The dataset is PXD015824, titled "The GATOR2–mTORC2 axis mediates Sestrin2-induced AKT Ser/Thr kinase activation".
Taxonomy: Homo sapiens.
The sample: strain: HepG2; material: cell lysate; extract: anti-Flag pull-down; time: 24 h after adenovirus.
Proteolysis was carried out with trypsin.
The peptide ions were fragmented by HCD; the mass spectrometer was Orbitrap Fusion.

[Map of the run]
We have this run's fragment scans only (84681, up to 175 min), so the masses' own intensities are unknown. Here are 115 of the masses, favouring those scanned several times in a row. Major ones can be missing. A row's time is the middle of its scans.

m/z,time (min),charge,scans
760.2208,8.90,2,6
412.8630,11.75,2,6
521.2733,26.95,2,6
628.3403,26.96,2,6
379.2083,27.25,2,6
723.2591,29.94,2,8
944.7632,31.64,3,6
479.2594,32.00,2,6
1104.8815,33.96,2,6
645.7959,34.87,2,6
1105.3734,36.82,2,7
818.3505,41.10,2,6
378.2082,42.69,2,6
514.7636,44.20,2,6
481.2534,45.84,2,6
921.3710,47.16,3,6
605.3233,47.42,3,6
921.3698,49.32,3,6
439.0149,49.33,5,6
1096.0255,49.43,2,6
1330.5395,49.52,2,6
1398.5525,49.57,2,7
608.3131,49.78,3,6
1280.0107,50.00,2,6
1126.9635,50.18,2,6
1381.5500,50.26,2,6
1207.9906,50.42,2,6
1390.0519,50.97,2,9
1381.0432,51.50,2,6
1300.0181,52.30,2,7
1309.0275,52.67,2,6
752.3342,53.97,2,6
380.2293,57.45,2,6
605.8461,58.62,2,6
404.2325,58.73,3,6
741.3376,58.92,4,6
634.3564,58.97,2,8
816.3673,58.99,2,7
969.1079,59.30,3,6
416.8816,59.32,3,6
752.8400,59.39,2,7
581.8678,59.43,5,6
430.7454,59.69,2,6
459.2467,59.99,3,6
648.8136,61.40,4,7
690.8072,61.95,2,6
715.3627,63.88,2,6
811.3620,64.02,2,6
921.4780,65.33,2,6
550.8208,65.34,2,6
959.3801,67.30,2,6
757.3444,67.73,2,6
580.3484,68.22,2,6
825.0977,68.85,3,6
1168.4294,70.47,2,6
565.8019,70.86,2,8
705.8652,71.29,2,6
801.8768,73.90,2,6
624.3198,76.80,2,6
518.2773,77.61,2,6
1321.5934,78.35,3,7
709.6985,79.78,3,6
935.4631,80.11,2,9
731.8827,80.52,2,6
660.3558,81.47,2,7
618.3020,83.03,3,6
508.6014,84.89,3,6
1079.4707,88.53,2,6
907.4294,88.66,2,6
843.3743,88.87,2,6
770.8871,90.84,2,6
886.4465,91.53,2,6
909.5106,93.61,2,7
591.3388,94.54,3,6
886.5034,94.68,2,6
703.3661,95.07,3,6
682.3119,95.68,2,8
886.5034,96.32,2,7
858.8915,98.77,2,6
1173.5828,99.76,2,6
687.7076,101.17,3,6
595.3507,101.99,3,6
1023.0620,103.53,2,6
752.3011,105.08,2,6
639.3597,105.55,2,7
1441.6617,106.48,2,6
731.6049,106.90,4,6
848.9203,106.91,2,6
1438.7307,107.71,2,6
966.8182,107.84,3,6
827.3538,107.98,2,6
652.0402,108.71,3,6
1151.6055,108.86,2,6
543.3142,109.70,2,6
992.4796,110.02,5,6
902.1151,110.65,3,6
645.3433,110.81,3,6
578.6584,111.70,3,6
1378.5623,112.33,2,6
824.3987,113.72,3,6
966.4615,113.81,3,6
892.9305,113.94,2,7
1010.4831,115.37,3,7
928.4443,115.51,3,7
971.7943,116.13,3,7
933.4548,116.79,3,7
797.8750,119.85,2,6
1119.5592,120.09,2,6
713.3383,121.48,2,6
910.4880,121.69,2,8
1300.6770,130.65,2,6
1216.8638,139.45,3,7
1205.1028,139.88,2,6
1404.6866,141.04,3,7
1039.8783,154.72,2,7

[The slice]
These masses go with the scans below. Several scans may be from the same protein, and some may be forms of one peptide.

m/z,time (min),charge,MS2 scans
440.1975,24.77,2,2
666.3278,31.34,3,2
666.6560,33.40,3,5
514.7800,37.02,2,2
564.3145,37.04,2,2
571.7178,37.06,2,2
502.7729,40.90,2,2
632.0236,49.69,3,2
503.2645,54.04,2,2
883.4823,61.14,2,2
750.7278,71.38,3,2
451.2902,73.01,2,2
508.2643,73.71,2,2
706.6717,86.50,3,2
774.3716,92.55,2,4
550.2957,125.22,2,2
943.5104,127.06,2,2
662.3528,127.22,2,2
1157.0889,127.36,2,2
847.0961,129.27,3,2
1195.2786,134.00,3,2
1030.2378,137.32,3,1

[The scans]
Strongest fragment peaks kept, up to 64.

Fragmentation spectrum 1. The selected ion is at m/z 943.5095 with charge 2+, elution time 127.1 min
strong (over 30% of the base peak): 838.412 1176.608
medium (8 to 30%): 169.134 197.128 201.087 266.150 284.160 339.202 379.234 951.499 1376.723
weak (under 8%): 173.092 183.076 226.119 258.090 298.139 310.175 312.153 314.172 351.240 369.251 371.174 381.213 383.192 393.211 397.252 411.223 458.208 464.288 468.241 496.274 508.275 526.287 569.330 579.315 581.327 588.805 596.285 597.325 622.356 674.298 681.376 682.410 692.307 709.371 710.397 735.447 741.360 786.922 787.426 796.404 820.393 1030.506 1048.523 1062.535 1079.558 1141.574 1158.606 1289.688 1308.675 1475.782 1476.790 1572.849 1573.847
What it could be:
#1 EALPVSLPQIPC(cam)LSSFK - 99%
Ions assigned:
m/z 381.213: y3 +SFK
m/z 468.241: y4 +S
m/z 581.327: y5 +L
m/z 741.360: y6 +C(cam)
m/z 838.412: y7 +P
m/z 951.499: y8 +I
m/z 1079.558: y9 +Q
m/z 1176.608: y10 +P
m/z 588.805: y10^2
m/z 1289.688: y11 +L
m/z 1376.723: y12 +S
m/z 1475.782: y13 +V
m/z 1572.849: y14 +P
m/z 786.922: y14^2
m/z 201.087: b2 +EA
m/z 314.172: b3 +L
m/z 411.223: b4 +P
m/z 597.325: b6 +VS
m/z 710.397: b7 +L
m/z 820.393: y7-18
m/z 1062.535: y9-17
m/z 1158.606: y10-18
m/z 183.076: b2-18
m/z 393.211: b4-18
m/z 579.315: b6-18
m/z 173.092: a2
m/z 569.330: a6
m/z 682.410: a7
m/z 169.134: int(PV-28)
m/z 197.128: int(PV)
m/z 226.119: int(PQ)
m/z 258.090: int(PC(cam))
m/z 266.150: int(PVS-18)
m/z 284.160: int(PVS)
m/z 339.202: int(LPQ)
m/z 371.174: int(IPC(cam))
m/z 458.208: int(PC(cam)LS)
m/z 596.285: int(PQIPC(cam))
m/z 622.356: int(PVSLPQ)
m/z 692.307: int(PC(cam)LSSF)
m/z 709.371: int(PQIPC(cam)L)
m/z 787.426: y14^2 iso1
m/z 1476.790: y13 iso1
m/z 1573.847: y14 iso1

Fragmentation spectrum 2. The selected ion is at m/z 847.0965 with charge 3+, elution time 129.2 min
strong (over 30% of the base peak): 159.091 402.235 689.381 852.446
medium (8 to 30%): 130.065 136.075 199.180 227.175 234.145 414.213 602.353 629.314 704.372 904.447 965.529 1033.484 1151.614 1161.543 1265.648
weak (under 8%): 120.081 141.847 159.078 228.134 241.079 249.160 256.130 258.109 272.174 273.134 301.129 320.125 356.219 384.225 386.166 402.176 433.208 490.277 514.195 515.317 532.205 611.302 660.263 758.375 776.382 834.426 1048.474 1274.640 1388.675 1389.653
What it could be:
#1 LLEEGSFQEQINWIYSSLPASK - 99%
Ions assigned:
m/z 234.145: y2 +SK
m/z 402.235: y4 +PA
m/z 515.317: y5 +L
m/z 602.353: y6 +S
m/z 689.381: y7 +S
m/z 852.446: y8 +Y
m/z 965.529: y9 +I
m/z 1151.614: y10 +W
m/z 1265.648: y11 +N
m/z 227.175: b2 +LL
m/z 356.219: b3 +E
m/z 629.314: b6 +EGS
m/z 776.382: b7 +F
m/z 904.447: b8 +Q
m/z 1033.484: b9 +E
m/z 1161.543: b10 +Q
m/z 1274.640: b11 +I
m/z 1388.675: b12 +N
m/z 384.225: y4-18
m/z 249.160: y5-18^2
m/z 834.426: y8-18
m/z 611.302: b6-18
m/z 758.375: b7-18
m/z 199.180: a2
m/z 159.078: int(AS)
m/z 228.134: int(IN)
m/z 256.130: int(PAS)
m/z 258.109: int(QE)
m/z 273.134: int(NW-28)
m/z 301.129: int(NW)
m/z 386.166: int(QEQ)
m/z 414.213: int(INW)
m/z 120.081: imm F
m/z 136.075: imm Y
m/z 159.091: imm W

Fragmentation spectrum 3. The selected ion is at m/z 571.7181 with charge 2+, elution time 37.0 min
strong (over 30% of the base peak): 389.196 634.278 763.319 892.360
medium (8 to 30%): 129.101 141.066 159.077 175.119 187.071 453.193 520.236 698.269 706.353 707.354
What it could be:
#1 GEEENMMM(ox)R - 50%
#2 GEEENMM(ox)MR - 35%
#3 GEEENM(ox)MMR - 10%
The site of the modification is ambiguous.
Ions assigned (best match):
m/z 175.119: y1 +R
m/z 453.193: y3 +MM(ox)
m/z 698.269: y5 +NM
m/z 187.071: b2 +GE
m/z 389.196: y3-64
m/z 520.236: y4-64
m/z 634.278: y5-64
m/z 763.319: y6-64
m/z 892.360: y7-64
m/z 159.077: a2

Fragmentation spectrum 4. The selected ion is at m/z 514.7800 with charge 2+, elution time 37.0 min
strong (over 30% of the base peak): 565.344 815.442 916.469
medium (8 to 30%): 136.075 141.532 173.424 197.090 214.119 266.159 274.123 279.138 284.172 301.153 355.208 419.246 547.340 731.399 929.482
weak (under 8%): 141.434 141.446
What it could be:
#1 VNSYPLAHK - 99%
Ions assigned:
m/z 284.172: y2 +HK
m/z 355.208: y3 +A
m/z 565.344: y5 +PL
m/z 815.442: y7 +SY
m/z 929.482: y8 +N
m/z 214.119: b2 +VN
m/z 301.153: b3 +S
m/z 266.159: y2-18
m/z 197.090: b2-17
m/z 136.075: imm Y

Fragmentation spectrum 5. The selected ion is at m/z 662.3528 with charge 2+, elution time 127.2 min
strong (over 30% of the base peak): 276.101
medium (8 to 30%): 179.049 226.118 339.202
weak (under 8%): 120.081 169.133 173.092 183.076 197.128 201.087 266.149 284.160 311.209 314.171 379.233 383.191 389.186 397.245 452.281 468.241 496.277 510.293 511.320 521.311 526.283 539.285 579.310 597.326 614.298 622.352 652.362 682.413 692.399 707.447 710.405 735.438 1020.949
Against scan 1, the neutral mass is about 562.31 Da lighter. Shared peaks include scan 1's b2, b3, b6 and b7. Shifted by that mass: scan 1's y6 to 179.049 (y1 here), y7 to 276.101 (y2 here), y8 to 389.186 (y3 here), y10 to 614.298 (y5 here).
What it could be:
#1 EALPVSLPQIPC(cam) - 99%
Ions assigned:
m/z 179.049: y1 +C(cam)
m/z 276.101: y2 +P
m/z 389.186: y3 +I
m/z 614.298: y5 +PQ
m/z 201.087: b2 +EA
m/z 314.171: b3 +L
m/z 510.293: b5 +PV
m/z 597.326: b6 +S
m/z 710.405: b7 +L
m/z 183.076: b2-18
m/z 579.310: b6-18
m/z 692.399: b7-18
m/z 173.092: a2
m/z 682.413: a7
m/z 169.133: int(PV-28)
m/z 197.128: int(PV)
m/z 226.118: int(PQ)
m/z 266.149: int(PVS-18)
m/z 284.160: int(PVS)
m/z 339.202: int(LPQ)
m/z 397.245: int(LPVS)
m/z 622.352: int(PVSLPQ)

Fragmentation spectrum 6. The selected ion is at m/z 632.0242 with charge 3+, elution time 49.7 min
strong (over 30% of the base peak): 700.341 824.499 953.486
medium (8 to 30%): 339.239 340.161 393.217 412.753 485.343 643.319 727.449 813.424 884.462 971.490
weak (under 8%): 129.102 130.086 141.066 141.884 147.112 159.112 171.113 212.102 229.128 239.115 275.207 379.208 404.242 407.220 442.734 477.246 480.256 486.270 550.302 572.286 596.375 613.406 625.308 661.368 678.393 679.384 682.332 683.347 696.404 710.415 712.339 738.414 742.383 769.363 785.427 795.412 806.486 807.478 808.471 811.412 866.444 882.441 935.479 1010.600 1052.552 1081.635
What it could be:
#1 AAVHTYGIASVPNQPLKK - 99%
Ions assigned:
m/z 147.112: y1 +K
m/z 275.207: y2 +K
m/z 485.343: y4 +PL
m/z 613.406: y5 +Q
m/z 727.449: y6 +N
m/z 824.499: y7 +P
m/z 412.753: y7^2
m/z 1010.600: y9 +SV
m/z 1081.635: y10 +A
m/z 379.208: b4
m/z 480.256: b5 +T
m/z 643.319: b6 +Y
m/z 700.341: b7 +G
m/z 813.424: b8 +I
m/z 407.220: b8^2
m/z 884.462: b9 +A
m/z 442.734: b9^2
m/z 971.490: b10 +S
m/z 129.102: y1-18
m/z 130.086: y1-17
m/z 596.375: y5-17
m/z 710.415: y6-17
m/z 807.478: y7-17
m/z 404.242: y7-17^2
m/z 625.308: b6-18
m/z 682.332: b7-18
m/z 795.412: b8-18
m/z 866.444: b9-18
m/z 953.486: b10-18
m/z 477.246: b10-18^2
m/z 1052.552: b11-18
m/z 785.427: a8
m/z 171.113: int(AV)
m/z 212.102: int(PN)
m/z 239.115: int(HT)
m/z 339.239: int(PLK)
m/z 340.161: int(PNQ)
m/z 678.393: int(PNQPLK)

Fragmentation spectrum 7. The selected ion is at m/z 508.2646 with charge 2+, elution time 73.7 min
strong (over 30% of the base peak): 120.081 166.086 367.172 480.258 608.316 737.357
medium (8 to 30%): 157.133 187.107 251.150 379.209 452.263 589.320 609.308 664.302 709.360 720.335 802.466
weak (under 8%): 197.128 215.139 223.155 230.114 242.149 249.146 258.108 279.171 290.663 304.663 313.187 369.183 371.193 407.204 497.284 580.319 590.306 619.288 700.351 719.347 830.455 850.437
What it could be:
#1 TQHLQELF - 99%
Ions assigned:
m/z 166.086: y1 +F
m/z 279.171: y2 +L
m/z 230.114: b2 +TQ
m/z 367.172: b3 +H
m/z 480.258: b4 +L
m/z 608.316: b5 +Q
m/z 304.663: b5^2
m/z 737.357: b6 +E
m/z 369.183: b6^2
m/z 850.437: b7 +L
m/z 590.306: b5-18
m/z 719.347: b6-18
m/z 720.335: b6-17
m/z 452.263: a4
m/z 580.319: a5
m/z 709.360: a6
m/z 223.155: int(HL-28)
m/z 242.149: int(LQ)
m/z 251.150: int(HL)
m/z 258.108: int(QE)
m/z 371.193: int(LQE)
m/z 379.209: int(QHL)
m/z 120.081: imm F

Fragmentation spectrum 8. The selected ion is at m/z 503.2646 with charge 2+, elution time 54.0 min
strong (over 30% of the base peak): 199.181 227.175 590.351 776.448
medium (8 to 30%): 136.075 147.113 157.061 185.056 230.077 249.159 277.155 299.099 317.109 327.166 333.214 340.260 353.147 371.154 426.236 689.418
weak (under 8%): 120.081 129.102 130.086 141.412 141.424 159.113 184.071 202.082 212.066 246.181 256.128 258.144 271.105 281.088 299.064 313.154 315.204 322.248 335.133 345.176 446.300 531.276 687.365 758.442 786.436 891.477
What it could be:
#1 NN(deam)SVSGLSVK - 90%
#2 N(deam)NSVSGLSVK - 10%
The site of the modification is ambiguous.
Ions assigned (best match):
m/z 147.113: y1 +K
m/z 246.181: y2 +V
m/z 333.214: y3 +S
m/z 446.300: y4 +L
m/z 590.351: y6 +SG
m/z 689.418: y7 +V
m/z 776.448: y8 +S
m/z 891.477: y9 +N(deam)
m/z 230.077: b2 +NN(deam)
m/z 317.109: b3 +S
m/z 129.102: y1-18
m/z 130.086: y1-17
m/z 315.204: y3-18
m/z 758.442: y8-18
m/z 212.066: b2-18
m/z 299.099: b3-18
m/z 202.082: a2
m/z 258.144: int(SGL)
m/z 345.176: int(SGLS)

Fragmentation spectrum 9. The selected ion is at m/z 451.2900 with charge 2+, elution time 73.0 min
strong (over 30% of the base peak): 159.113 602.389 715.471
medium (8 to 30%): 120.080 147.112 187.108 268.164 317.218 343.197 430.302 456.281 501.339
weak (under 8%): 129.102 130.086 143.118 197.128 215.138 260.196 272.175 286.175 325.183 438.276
What it could be:
#1 SVITAIGIK - 99%
Ions assigned:
m/z 147.112: y1 +K
m/z 260.196: y2 +I
m/z 317.218: y3 +G
m/z 430.302: y4 +I
m/z 501.339: y5 +A
m/z 602.389: y6 +T
m/z 715.471: y7 +I
m/z 187.108: b2 +SV
m/z 129.102: y1-18
m/z 130.086: y1-17
m/z 159.113: a2
m/z 197.128: int(IT-18)
m/z 215.138: int(IT)
m/z 268.164: int(ITA-18)
m/z 286.175: int(ITA)
m/z 343.197: int(TAIG)

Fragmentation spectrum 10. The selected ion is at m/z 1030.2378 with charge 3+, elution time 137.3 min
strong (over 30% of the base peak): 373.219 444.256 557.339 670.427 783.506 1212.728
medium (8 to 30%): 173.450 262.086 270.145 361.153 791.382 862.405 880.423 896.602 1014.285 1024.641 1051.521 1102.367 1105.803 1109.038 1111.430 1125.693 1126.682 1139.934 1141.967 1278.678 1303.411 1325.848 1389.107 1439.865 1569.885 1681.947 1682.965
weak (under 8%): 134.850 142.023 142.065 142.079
What it could be:
#1 TC(cam)VFSTIALDSLVLENLSTQILILAPTR - 90%
Ions assigned:
m/z 373.219: y3 +PTR
m/z 444.256: y4 +A
m/z 557.339: y5 +L
m/z 670.427: y6 +I
m/z 783.506: y7 +L
m/z 896.602: y8 +I
m/z 1024.641: y9 +Q
m/z 1125.693: y10 +T
m/z 1212.728: y11 +S
m/z 1439.865: y13 +NL
m/z 262.086: b2 +TC(cam)
m/z 361.153: b3 +V
m/z 880.423: b8
m/z 791.382: b7-18
m/z 862.405: b8-18
m/z 270.145: int(APT)

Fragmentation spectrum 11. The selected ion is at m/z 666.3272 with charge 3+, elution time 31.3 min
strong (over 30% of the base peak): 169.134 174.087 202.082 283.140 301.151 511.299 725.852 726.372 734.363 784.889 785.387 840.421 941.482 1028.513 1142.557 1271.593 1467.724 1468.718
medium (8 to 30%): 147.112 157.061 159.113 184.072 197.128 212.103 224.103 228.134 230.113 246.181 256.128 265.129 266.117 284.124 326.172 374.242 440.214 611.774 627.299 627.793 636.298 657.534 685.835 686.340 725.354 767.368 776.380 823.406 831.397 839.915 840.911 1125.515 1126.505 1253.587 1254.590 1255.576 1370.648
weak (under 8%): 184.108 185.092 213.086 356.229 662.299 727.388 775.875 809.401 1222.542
What it could be:
#1 NSVQTPVENSTNSQHQVK - 99%
Ions assigned:
m/z 147.112: y1 +K
m/z 246.181: y2 +V
m/z 374.242: y3 +Q
m/z 511.299: y4 +H
m/z 840.421: y7 +NSQ
m/z 941.482: y8 +T
m/z 1028.513: y9 +S
m/z 1142.557: y10 +N
m/z 636.298: y11^2 +E
m/z 1370.648: y12 +V
m/z 685.835: y12^2
m/z 1467.724: y13 +P
m/z 734.363: y13^2
m/z 784.889: y14^2 +T
m/z 202.082: b2 +NS
m/z 301.151: b3 +V
m/z 627.299: b6 +QTP
m/z 726.372: b7 +V
m/z 1271.593: b12
m/z 356.229: y3-18
m/z 823.406: y7-17
m/z 1125.515: y10-17
m/z 1254.590: y11-17
m/z 627.793: y11-17^2
m/z 725.354: y13-18^2
m/z 725.852: y13-17^2
m/z 775.875: y14-18^2
m/z 776.380: y14-17^2
m/z 839.915: y15-18^2
m/z 184.072: b2-18
m/z 283.140: b3-18
m/z 284.124: b3-17
m/z 1253.587: b12-18
m/z 174.087: a2
m/z 169.134: int(PV-28)
m/z 197.128: int(PV)
m/z 212.103: int(QT-18)
m/z 228.134: int(VQ)
m/z 230.113: int(QT)
m/z 326.172: int(PVE)
m/z 440.214: int(PVEN)
m/z 686.340: y12^2 iso1
m/z 785.387: y14^2 iso1
m/z 1468.718: y13 iso1

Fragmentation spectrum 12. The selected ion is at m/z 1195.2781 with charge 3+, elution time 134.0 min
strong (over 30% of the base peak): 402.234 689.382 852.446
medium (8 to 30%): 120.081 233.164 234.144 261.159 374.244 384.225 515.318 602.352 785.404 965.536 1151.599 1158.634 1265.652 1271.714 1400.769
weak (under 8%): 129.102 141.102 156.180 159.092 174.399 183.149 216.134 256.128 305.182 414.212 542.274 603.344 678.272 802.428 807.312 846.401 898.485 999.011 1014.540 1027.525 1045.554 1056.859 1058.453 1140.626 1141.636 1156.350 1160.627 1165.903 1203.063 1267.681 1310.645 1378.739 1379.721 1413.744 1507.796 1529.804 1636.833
Against scan 2, the neutral mass is about 1044.54 Da heavier. Shared peaks include scan 2's y2, y4, y5, y7, y8, y9, y10 and y11. Shifted by that mass: that scan's b2 to 1271.714 (b11 here), b3 to 1400.769 (b12 here).
What it could be:
#1 LFILDEADKLLEEGSFQEQINWIYSSLPASK - 99%
Ions assigned:
m/z 234.144: y2 +SK
m/z 305.182: y3 +A
m/z 402.234: y4 +P
m/z 515.318: y5 +L
m/z 689.382: y7 +SS
m/z 852.446: y8 +Y
m/z 965.536: y9 +I
m/z 1151.599: y10 +W
m/z 1265.652: y11 +N
m/z 1378.739: y12 +I
m/z 261.159: b2 +LF
m/z 374.244: b3 +I
m/z 602.352: b5 +LD
m/z 802.428: b7 +EA
m/z 1045.554: b9 +DK
m/z 1158.634: b10 +L
m/z 1271.714: b11 +L
m/z 1400.769: b12 +E
m/z 1529.804: b13 +E
m/z 129.102: y1-18
m/z 216.134: y2-18
m/z 384.225: y4-18
m/z 1140.626: b10-18
m/z 785.404: b14-17^2
m/z 233.164: a2
m/z 256.128: int(PAS)
m/z 414.212: int(INW)
m/z 542.274: int(QINW)
m/z 120.081: imm F
m/z 159.092: imm W
m/z 1141.636: b10-18 iso1

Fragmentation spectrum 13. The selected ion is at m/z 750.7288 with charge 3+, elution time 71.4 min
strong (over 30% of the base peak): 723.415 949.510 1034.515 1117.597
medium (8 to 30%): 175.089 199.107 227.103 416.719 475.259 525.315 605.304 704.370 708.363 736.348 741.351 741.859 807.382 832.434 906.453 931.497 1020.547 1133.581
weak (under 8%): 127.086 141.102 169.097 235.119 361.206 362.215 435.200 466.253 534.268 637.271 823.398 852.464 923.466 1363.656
What it could be:
#1 AMPAEHVAVQVPAPEPTPGPVR - 99%
Ions assigned:
m/z 525.315: y5
m/z 723.415: y7 +PT
m/z 362.215: y7^2
m/z 852.464: y8 +E
m/z 949.510: y9 +P
m/z 475.259: y9^2
m/z 1020.547: y10 +A
m/z 1117.597: y11 +P
m/z 637.271: b6
m/z 736.348: b7 +V
m/z 807.382: b8 +A
m/z 906.453: b9 +V
m/z 1034.515: b10 +Q
m/z 1133.581: b11 +V
m/z 931.497: y9-18
m/z 466.253: y9-18^2
m/z 175.089: a2
m/z 141.102: int(PA-28)
m/z 169.097: int(PA)
m/z 199.107: int(PT)
m/z 227.103: int(PE)
m/z 435.200: int(PAEH)
m/z 534.268: int(PAEHV)
m/z 605.304: int(PAEHVA)

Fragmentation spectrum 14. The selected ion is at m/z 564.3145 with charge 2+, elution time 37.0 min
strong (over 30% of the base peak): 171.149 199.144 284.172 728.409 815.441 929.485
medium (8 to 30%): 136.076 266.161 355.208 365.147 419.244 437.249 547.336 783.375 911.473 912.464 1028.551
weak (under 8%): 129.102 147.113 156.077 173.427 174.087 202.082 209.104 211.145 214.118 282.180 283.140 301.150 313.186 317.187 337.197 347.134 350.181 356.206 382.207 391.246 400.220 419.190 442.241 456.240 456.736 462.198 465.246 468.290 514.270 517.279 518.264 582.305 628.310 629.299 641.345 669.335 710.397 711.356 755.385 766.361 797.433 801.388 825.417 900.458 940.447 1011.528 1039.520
Compared with scan 4, this peptide measures about 99.07 Da heavier. Shared peaks include scan 4's y2, y3, y7 and y8. Moved by the same mass: that scan's b2 to 313.186 (b3 here), b3 to 400.220 (b4 here).
What it could be:
#1 VVNSYPLAHK - 99%
Ions assigned:
m/z 147.113: y1 +K
m/z 284.172: y2 +H
m/z 355.208: y3 +A
m/z 468.290: y4 +L
m/z 728.409: y6 +YP
m/z 815.441: y7 +S
m/z 929.485: y8 +N
m/z 465.246: y8^2
m/z 1028.551: y9 +V
m/z 199.144: b2 +VV
m/z 313.186: b3 +N
m/z 400.220: b4 +S
m/z 129.102: y1-18
m/z 266.161: y2-18
m/z 337.197: y3-18
m/z 797.433: y7-18
m/z 911.473: y8-18
m/z 912.464: y8-17
m/z 456.240: y8-18^2
m/z 456.736: y8-17^2
m/z 1011.528: y9-17
m/z 382.207: b4-18
m/z 171.149: a2
m/z 174.087: int(NS-28)
m/z 202.082: int(NS)
m/z 209.104: int(AH)
m/z 211.145: int(PL)
m/z 214.118: int(VN)
m/z 282.180: int(PLA)
m/z 283.140: int(VNS-18)
m/z 301.150: int(VNS)
m/z 347.134: int(NSY-18)
m/z 365.147: int(NSY)
m/z 462.198: int(NSYP)
m/z 136.076: imm Y

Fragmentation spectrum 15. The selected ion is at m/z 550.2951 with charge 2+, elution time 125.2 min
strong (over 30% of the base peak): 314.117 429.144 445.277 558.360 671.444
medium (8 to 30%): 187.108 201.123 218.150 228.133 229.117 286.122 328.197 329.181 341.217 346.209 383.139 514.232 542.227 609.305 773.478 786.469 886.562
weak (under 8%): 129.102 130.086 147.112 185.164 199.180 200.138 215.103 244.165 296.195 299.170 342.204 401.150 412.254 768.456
What it could be:
#1 C(pyrocam)GLDLIVQAK - 70%
#2 something unlisted - 30%
Ions assigned:
m/z 147.112: y1 +K
m/z 218.150: y2 +A
m/z 346.209: y3 +Q
m/z 445.277: y4 +V
m/z 558.360: y5 +I
m/z 671.444: y6 +L
m/z 786.469: y7 +D
m/z 314.117: b3 +C(pyrocam)GL
m/z 429.144: b4 +D
m/z 542.227: b5 +L
m/z 129.102: y1-18
m/z 130.086: y1-17
m/z 200.138: y2-18
m/z 201.123: y2-17
m/z 328.197: y3-18
m/z 329.181: y3-17
m/z 768.456: y7-18
m/z 286.122: a3
m/z 401.150: a4
m/z 514.232: a5
m/z 228.133: int(VQ)
m/z 229.117: int(LD)
m/z 299.170: int(VQA)
m/z 341.217: int(IVQ)
m/z 342.204: int(LDL)
m/z 412.254: int(IVQA)

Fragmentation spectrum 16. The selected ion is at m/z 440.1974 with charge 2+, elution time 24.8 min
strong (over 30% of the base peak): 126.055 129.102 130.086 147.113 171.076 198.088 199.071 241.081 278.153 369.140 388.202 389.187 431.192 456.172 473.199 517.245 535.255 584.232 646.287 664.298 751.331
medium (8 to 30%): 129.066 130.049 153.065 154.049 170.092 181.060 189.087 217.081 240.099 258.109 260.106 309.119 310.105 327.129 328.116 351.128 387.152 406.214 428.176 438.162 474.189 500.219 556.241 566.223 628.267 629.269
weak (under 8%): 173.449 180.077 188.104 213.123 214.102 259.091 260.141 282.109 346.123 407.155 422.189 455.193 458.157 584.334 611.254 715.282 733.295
What it could be:
#1 QSEEQMK - 99%
Ions assigned:
m/z 147.113: y1 +K
m/z 278.153: y2 +M
m/z 406.214: y3 +Q
m/z 535.255: y4 +E
m/z 664.298: y5 +E
m/z 751.331: y6 +S
m/z 474.189: b4
m/z 129.102: y1-18
m/z 130.086: y1-17
m/z 260.141: y2-18
m/z 388.202: y3-18
m/z 389.187: y3-17
m/z 517.245: y4-18
m/z 646.287: y5-18
m/z 198.088: b2-18
m/z 199.071: b2-17
m/z 327.129: b3-18
m/z 328.116: b3-17
m/z 456.172: b4-18
m/z 584.232: b5-18
m/z 715.282: b6-18
m/z 188.104: a2
m/z 431.192: precursor-18^2
m/z 189.087: int(SE-28)
m/z 217.081: int(SE)
m/z 240.099: int(EQ-18)
m/z 241.081: int(EE-18)
m/z 258.109: int(EQ)
m/z 259.091: int(EE)
m/z 260.106: int(QM)
m/z 346.123: int(SEE)
m/z 369.140: int(EEQ-18)
m/z 387.152: int(EEQ)

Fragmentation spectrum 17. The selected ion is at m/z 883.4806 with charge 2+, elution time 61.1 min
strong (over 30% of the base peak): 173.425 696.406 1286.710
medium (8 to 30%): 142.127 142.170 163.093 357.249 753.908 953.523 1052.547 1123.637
Against scan 6, the neutral mass is about 128.10 Da lighter. Shifted by that mass: that scan's y4 to 357.249 (y3 here), y7 to 696.406 (y6 here), y10 to 953.523 (y9 here).
What it could be:
#1 AAVHTYGIASVPNQPLK - 90%
Ions assigned:
m/z 357.249: y3 +PLK
m/z 696.406: y6 +PNQ
m/z 953.523: y9 +ASV
m/z 1123.637: y11 +GI
m/z 1286.710: y12 +Y
m/z 753.908: y14-18^2
m/z 1052.547: b11-18

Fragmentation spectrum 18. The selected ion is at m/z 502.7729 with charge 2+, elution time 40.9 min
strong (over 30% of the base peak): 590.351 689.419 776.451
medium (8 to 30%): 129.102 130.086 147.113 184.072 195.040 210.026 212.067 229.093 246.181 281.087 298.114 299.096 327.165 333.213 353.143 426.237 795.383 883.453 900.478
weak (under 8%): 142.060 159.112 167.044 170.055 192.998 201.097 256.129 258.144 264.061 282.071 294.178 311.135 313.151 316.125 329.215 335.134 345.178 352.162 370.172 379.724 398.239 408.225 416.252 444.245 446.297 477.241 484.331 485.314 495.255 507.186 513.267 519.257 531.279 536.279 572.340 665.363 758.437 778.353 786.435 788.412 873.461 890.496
Relative to scan 8, this peptide measures about 0.98 Da lighter. Shared peaks include that scan's y1, y2, y3, y4, y6, y7 and y8. Moved by the same mass: scan 8's b2 to 229.093, b3 to 316.125, y9 to 890.496.
What it could be:
#1 NNSVSGLSVK - 99%
Ions assigned:
m/z 147.113: y1 +K
m/z 246.181: y2 +V
m/z 333.213: y3 +S
m/z 446.297: y4 +L
m/z 590.351: y6 +SG
m/z 689.419: y7 +V
m/z 776.451: y8 +S
m/z 890.496: y9 +N
m/z 229.093: b2 +NN
m/z 316.125: b3 +S
m/z 129.102: y1-18
m/z 130.086: y1-17
m/z 572.340: y6-18
m/z 758.437: y8-18
m/z 379.724: y8-18^2
m/z 873.461: y9-17
m/z 212.067: b2-17
m/z 298.114: b3-18
m/z 299.096: b3-17
m/z 201.097: a2
m/z 258.144: int(SGL)
m/z 345.178: int(SGLS)

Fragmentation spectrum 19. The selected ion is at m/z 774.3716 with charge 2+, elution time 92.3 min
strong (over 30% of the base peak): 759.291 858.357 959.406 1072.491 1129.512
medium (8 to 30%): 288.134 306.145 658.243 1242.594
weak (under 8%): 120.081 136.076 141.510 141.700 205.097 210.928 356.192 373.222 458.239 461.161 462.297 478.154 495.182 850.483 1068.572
What it could be:
#1 FGTLGLTVTYC(cam)C(cam)R - 99%
Ions assigned:
m/z 495.182: y3 +C(cam)C(cam)R
m/z 658.243: y4 +Y
m/z 759.291: y5 +T
m/z 858.357: y6 +V
m/z 959.406: y7 +T
m/z 1072.491: y8 +L
m/z 1129.512: y9 +G
m/z 1242.594: y10 +L
m/z 205.097: b2 +FG
m/z 306.145: b3 +T
m/z 478.154: y3-17
m/z 288.134: b3-18
m/z 458.239: b5-18
m/z 120.081: imm F
m/z 136.076: imm Y

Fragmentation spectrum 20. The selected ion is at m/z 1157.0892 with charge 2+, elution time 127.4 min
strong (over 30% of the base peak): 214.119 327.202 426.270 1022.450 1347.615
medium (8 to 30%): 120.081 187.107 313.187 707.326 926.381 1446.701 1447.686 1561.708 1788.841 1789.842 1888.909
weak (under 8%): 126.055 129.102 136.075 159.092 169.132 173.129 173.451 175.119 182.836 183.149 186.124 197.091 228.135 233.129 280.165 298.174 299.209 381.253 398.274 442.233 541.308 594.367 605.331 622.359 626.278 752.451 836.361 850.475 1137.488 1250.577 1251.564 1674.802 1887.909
What it could be:
#1 VNLVVNLDVPLDWETYMHR - 99%
Ions assigned:
m/z 175.119: y1 +R
m/z 707.326: y5
m/z 1022.450: y7 +WE
m/z 1137.488: y8 +D
m/z 1250.577: y9 +L
m/z 1347.615: y10 +P
m/z 1561.708: y12 +DV
m/z 1674.802: y13 +L
m/z 1788.841: y14 +N
m/z 1887.909: y15 +V
m/z 214.119: b2 +VN
m/z 327.202: b3 +L
m/z 426.270: b4 +V
m/z 197.091: b2-17
m/z 622.359: b6-17
m/z 850.475: b8-17
m/z 186.124: a2
m/z 299.209: a3
m/z 398.274: a4
m/z 228.135: int(NL)
m/z 313.187: int(VVN)
m/z 442.233: int(VNLD)
m/z 136.075: imm Y
m/z 159.092: imm W

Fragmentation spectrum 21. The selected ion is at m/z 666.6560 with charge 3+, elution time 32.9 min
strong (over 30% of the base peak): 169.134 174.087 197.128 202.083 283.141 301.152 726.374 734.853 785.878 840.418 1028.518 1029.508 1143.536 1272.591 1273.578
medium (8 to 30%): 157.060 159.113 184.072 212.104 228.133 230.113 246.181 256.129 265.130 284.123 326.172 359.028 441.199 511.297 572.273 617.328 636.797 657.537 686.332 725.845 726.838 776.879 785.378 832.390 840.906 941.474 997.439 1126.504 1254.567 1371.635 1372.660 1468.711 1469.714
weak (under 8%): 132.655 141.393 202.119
Compared with scan 11, the neutral mass is about 0.99 Da heavier. Recurring here: that scan's b2, b3, b7, y2, y4, y7, y8 and y9. Shifted by that mass, divided by the ion's charge: scan 11's b12 to 1272.591, y10 to 1143.536, y11^2 to 636.797, y12 to 1371.635, y12^2 to 686.332.
What it could be:
#1 NSVQTPVEN(deam)STNSQHQVK - 95%
Ions assigned:
m/z 246.181: y2 +VK
m/z 511.297: y4 +HQ
m/z 840.418: y7 +NSQ
m/z 941.474: y8 +T
m/z 1028.518: y9 +S
m/z 1143.536: y10 +N(deam)
m/z 572.273: y10^2
m/z 636.797: y11^2 +E
m/z 1371.635: y12 +V
m/z 686.332: y12^2
m/z 1468.711: y13 +P
m/z 734.853: y13^2
m/z 785.378: y14^2 +T
m/z 202.083: b2 +NS
m/z 301.152: b3 +V
m/z 726.374: b7
m/z 1272.591: b12
m/z 1126.504: y10-17
m/z 725.845: y13-18^2
m/z 776.879: y14-17^2
m/z 840.906: y15-17^2
m/z 184.072: b2-18
m/z 283.141: b3-18
m/z 284.123: b3-17
m/z 1254.567: b12-18
m/z 174.087: a2
m/z 169.134: int(PV-28)
m/z 197.128: int(PV)
m/z 202.119: int(QT-28)
m/z 212.104: int(QT-18)
m/z 228.133: int(VQ)
m/z 230.113: int(QT)
m/z 326.172: int(PVE)
m/z 441.199: int(PVEN(deam))
m/z 785.878: y14^2 iso1

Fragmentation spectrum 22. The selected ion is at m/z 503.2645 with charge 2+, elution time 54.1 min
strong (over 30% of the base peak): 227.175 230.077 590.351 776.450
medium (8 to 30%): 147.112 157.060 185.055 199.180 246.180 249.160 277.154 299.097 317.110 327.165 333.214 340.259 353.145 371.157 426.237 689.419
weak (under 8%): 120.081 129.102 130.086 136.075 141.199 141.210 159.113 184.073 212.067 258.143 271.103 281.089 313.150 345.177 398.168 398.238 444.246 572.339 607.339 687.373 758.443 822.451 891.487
Same precursor as scan 8 and at about the same time. Shared peaks include scan 8's b3, y1, y2, y3, y6, y7, y8 and y9.
What it could be:
#1 NN(deam)SVSGLSVK - 70%
#2 N(deam)NSVSGLSVK - 30%
The site of the modification is ambiguous.
Ions assigned (best match):
m/z 147.112: y1 +K
m/z 246.180: y2 +V
m/z 333.214: y3 +S
m/z 590.351: y6 +SGL
m/z 689.419: y7 +V
m/z 776.450: y8 +S
m/z 891.487: y9 +N(deam)
m/z 230.077: b2 +NN(deam)
m/z 317.110: b3 +S
m/z 129.102: y1-18
m/z 130.086: y1-17
m/z 572.339: y6-18
m/z 758.443: y8-18
m/z 212.067: b2-18
m/z 299.097: b3-18
m/z 398.168: b4-18
m/z 258.143: int(SGL)
m/z 345.177: int(SGLS)

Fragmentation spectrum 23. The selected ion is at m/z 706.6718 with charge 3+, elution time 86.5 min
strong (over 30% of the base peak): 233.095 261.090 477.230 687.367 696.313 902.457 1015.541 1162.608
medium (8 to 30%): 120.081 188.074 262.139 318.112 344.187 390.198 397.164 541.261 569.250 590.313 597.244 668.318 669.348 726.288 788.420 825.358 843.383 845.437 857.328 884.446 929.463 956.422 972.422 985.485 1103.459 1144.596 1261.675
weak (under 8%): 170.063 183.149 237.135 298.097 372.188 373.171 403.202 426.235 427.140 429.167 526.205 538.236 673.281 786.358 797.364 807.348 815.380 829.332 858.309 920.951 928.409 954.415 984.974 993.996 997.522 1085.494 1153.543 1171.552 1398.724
What it could be:
#1 MEGLEC(cam)HVFIGGTPLSQDK - 99%
Ions assigned:
m/z 262.139: y2 +DK
m/z 390.198: y3 +Q
m/z 477.230: y4 +S
m/z 590.313: y5 +L
m/z 687.367: y6 +P
m/z 344.187: y6^2
m/z 788.420: y7 +T
m/z 845.437: y8 +G
m/z 902.457: y9 +G
m/z 1015.541: y10 +I
m/z 1162.608: y11 +F
m/z 1261.675: y12 +V
m/z 929.463: y17^2
m/z 261.090: b2 +ME
m/z 318.112: b3 +G
m/z 857.328: b7
m/z 429.167: b7^2
m/z 1103.459: b9 +VF
m/z 372.188: y3-18
m/z 373.171: y3-17
m/z 884.446: y9-18
m/z 997.522: y10-18
m/z 1144.596: y11-18
m/z 920.951: y17-17^2
m/z 984.974: y18-18^2
m/z 233.095: a2
m/z 829.332: a7
m/z 237.135: int(HV)
m/z 298.097: int(C(cam)H)
m/z 397.164: int(C(cam)HV)
m/z 426.235: int(PLSQ)
m/z 427.140: int(EC(cam)H)
m/z 526.205: int(EC(cam)HV)
m/z 541.261: int(PLSQD)
m/z 120.081: imm F

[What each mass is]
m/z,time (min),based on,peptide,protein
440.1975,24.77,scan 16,QSEEQMK,DDX20
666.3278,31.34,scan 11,NSVQTPVENSTNSQHQVK,DDX20
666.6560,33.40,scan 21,NSVQTPVEN(deam)STNSQHQVK,DDX20
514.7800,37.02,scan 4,VNSYPLAHK,DDX20
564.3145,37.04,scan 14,VVNSYPLAHK,DDX20
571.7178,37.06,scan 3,GEEENMMM(ox)R (site uncertain),DDX20
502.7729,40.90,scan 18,NNSVSGLSVK,DDX20
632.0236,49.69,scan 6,AAVHTYGIASVPNQPLKK,DDX20
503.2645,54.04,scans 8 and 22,NN(deam)SVSGLSVK (site uncertain),DDX20
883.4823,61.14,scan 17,AAVHTYGIASVPNQPLK,DDX20
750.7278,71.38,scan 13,AMPAEHVAVQVPAPEPTPGPVR,DDX20
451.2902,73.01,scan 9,SVITAIGIK,DDX20
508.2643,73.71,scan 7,TQHLQELF,DDX20
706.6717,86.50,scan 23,MEGLEC(cam)HVFIGGTPLSQDK,DDX20
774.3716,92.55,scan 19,FGTLGLTVTYC(cam)C(cam)R,DDX20
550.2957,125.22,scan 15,C(pyrocam)GLDLIVQAK (uncertain),"DDX20, if the peptide is right"
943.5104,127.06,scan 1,EALPVSLPQIPC(cam)LSSFK,DDX20
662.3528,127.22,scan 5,EALPVSLPQIPC(cam),DDX20
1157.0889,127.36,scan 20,VNLVVNLDVPLDWETYMHR,DDX20
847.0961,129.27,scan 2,LLEEGSFQEQINWIYSSLPASK,DDX20
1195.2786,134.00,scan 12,LFILDEADKLLEEGSFQEQINWIYSSLPASK,DDX20
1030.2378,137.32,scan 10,TC(cam)VFSTIALDSLVLENLSTQILILAPTR,DDX20

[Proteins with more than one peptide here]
- Scans 1, 2, 3, 4, 5, 6, 7, 8, 9, 10, 11, 12, 13, 14, 16, 17, 18, 19, 20, 21, 22 and 23: 19 peptides of Probable ATP-dependent RNA helicase DDX20 (DDX20, Q9UHI6). These scans cover residues 17-38, 113-140, 148-175, 207-237, 282-291, 297-304, 378-396, 403-424, 457-474, 498-507 and 541-582 of its 824 residues. Scan 15 may belong here too.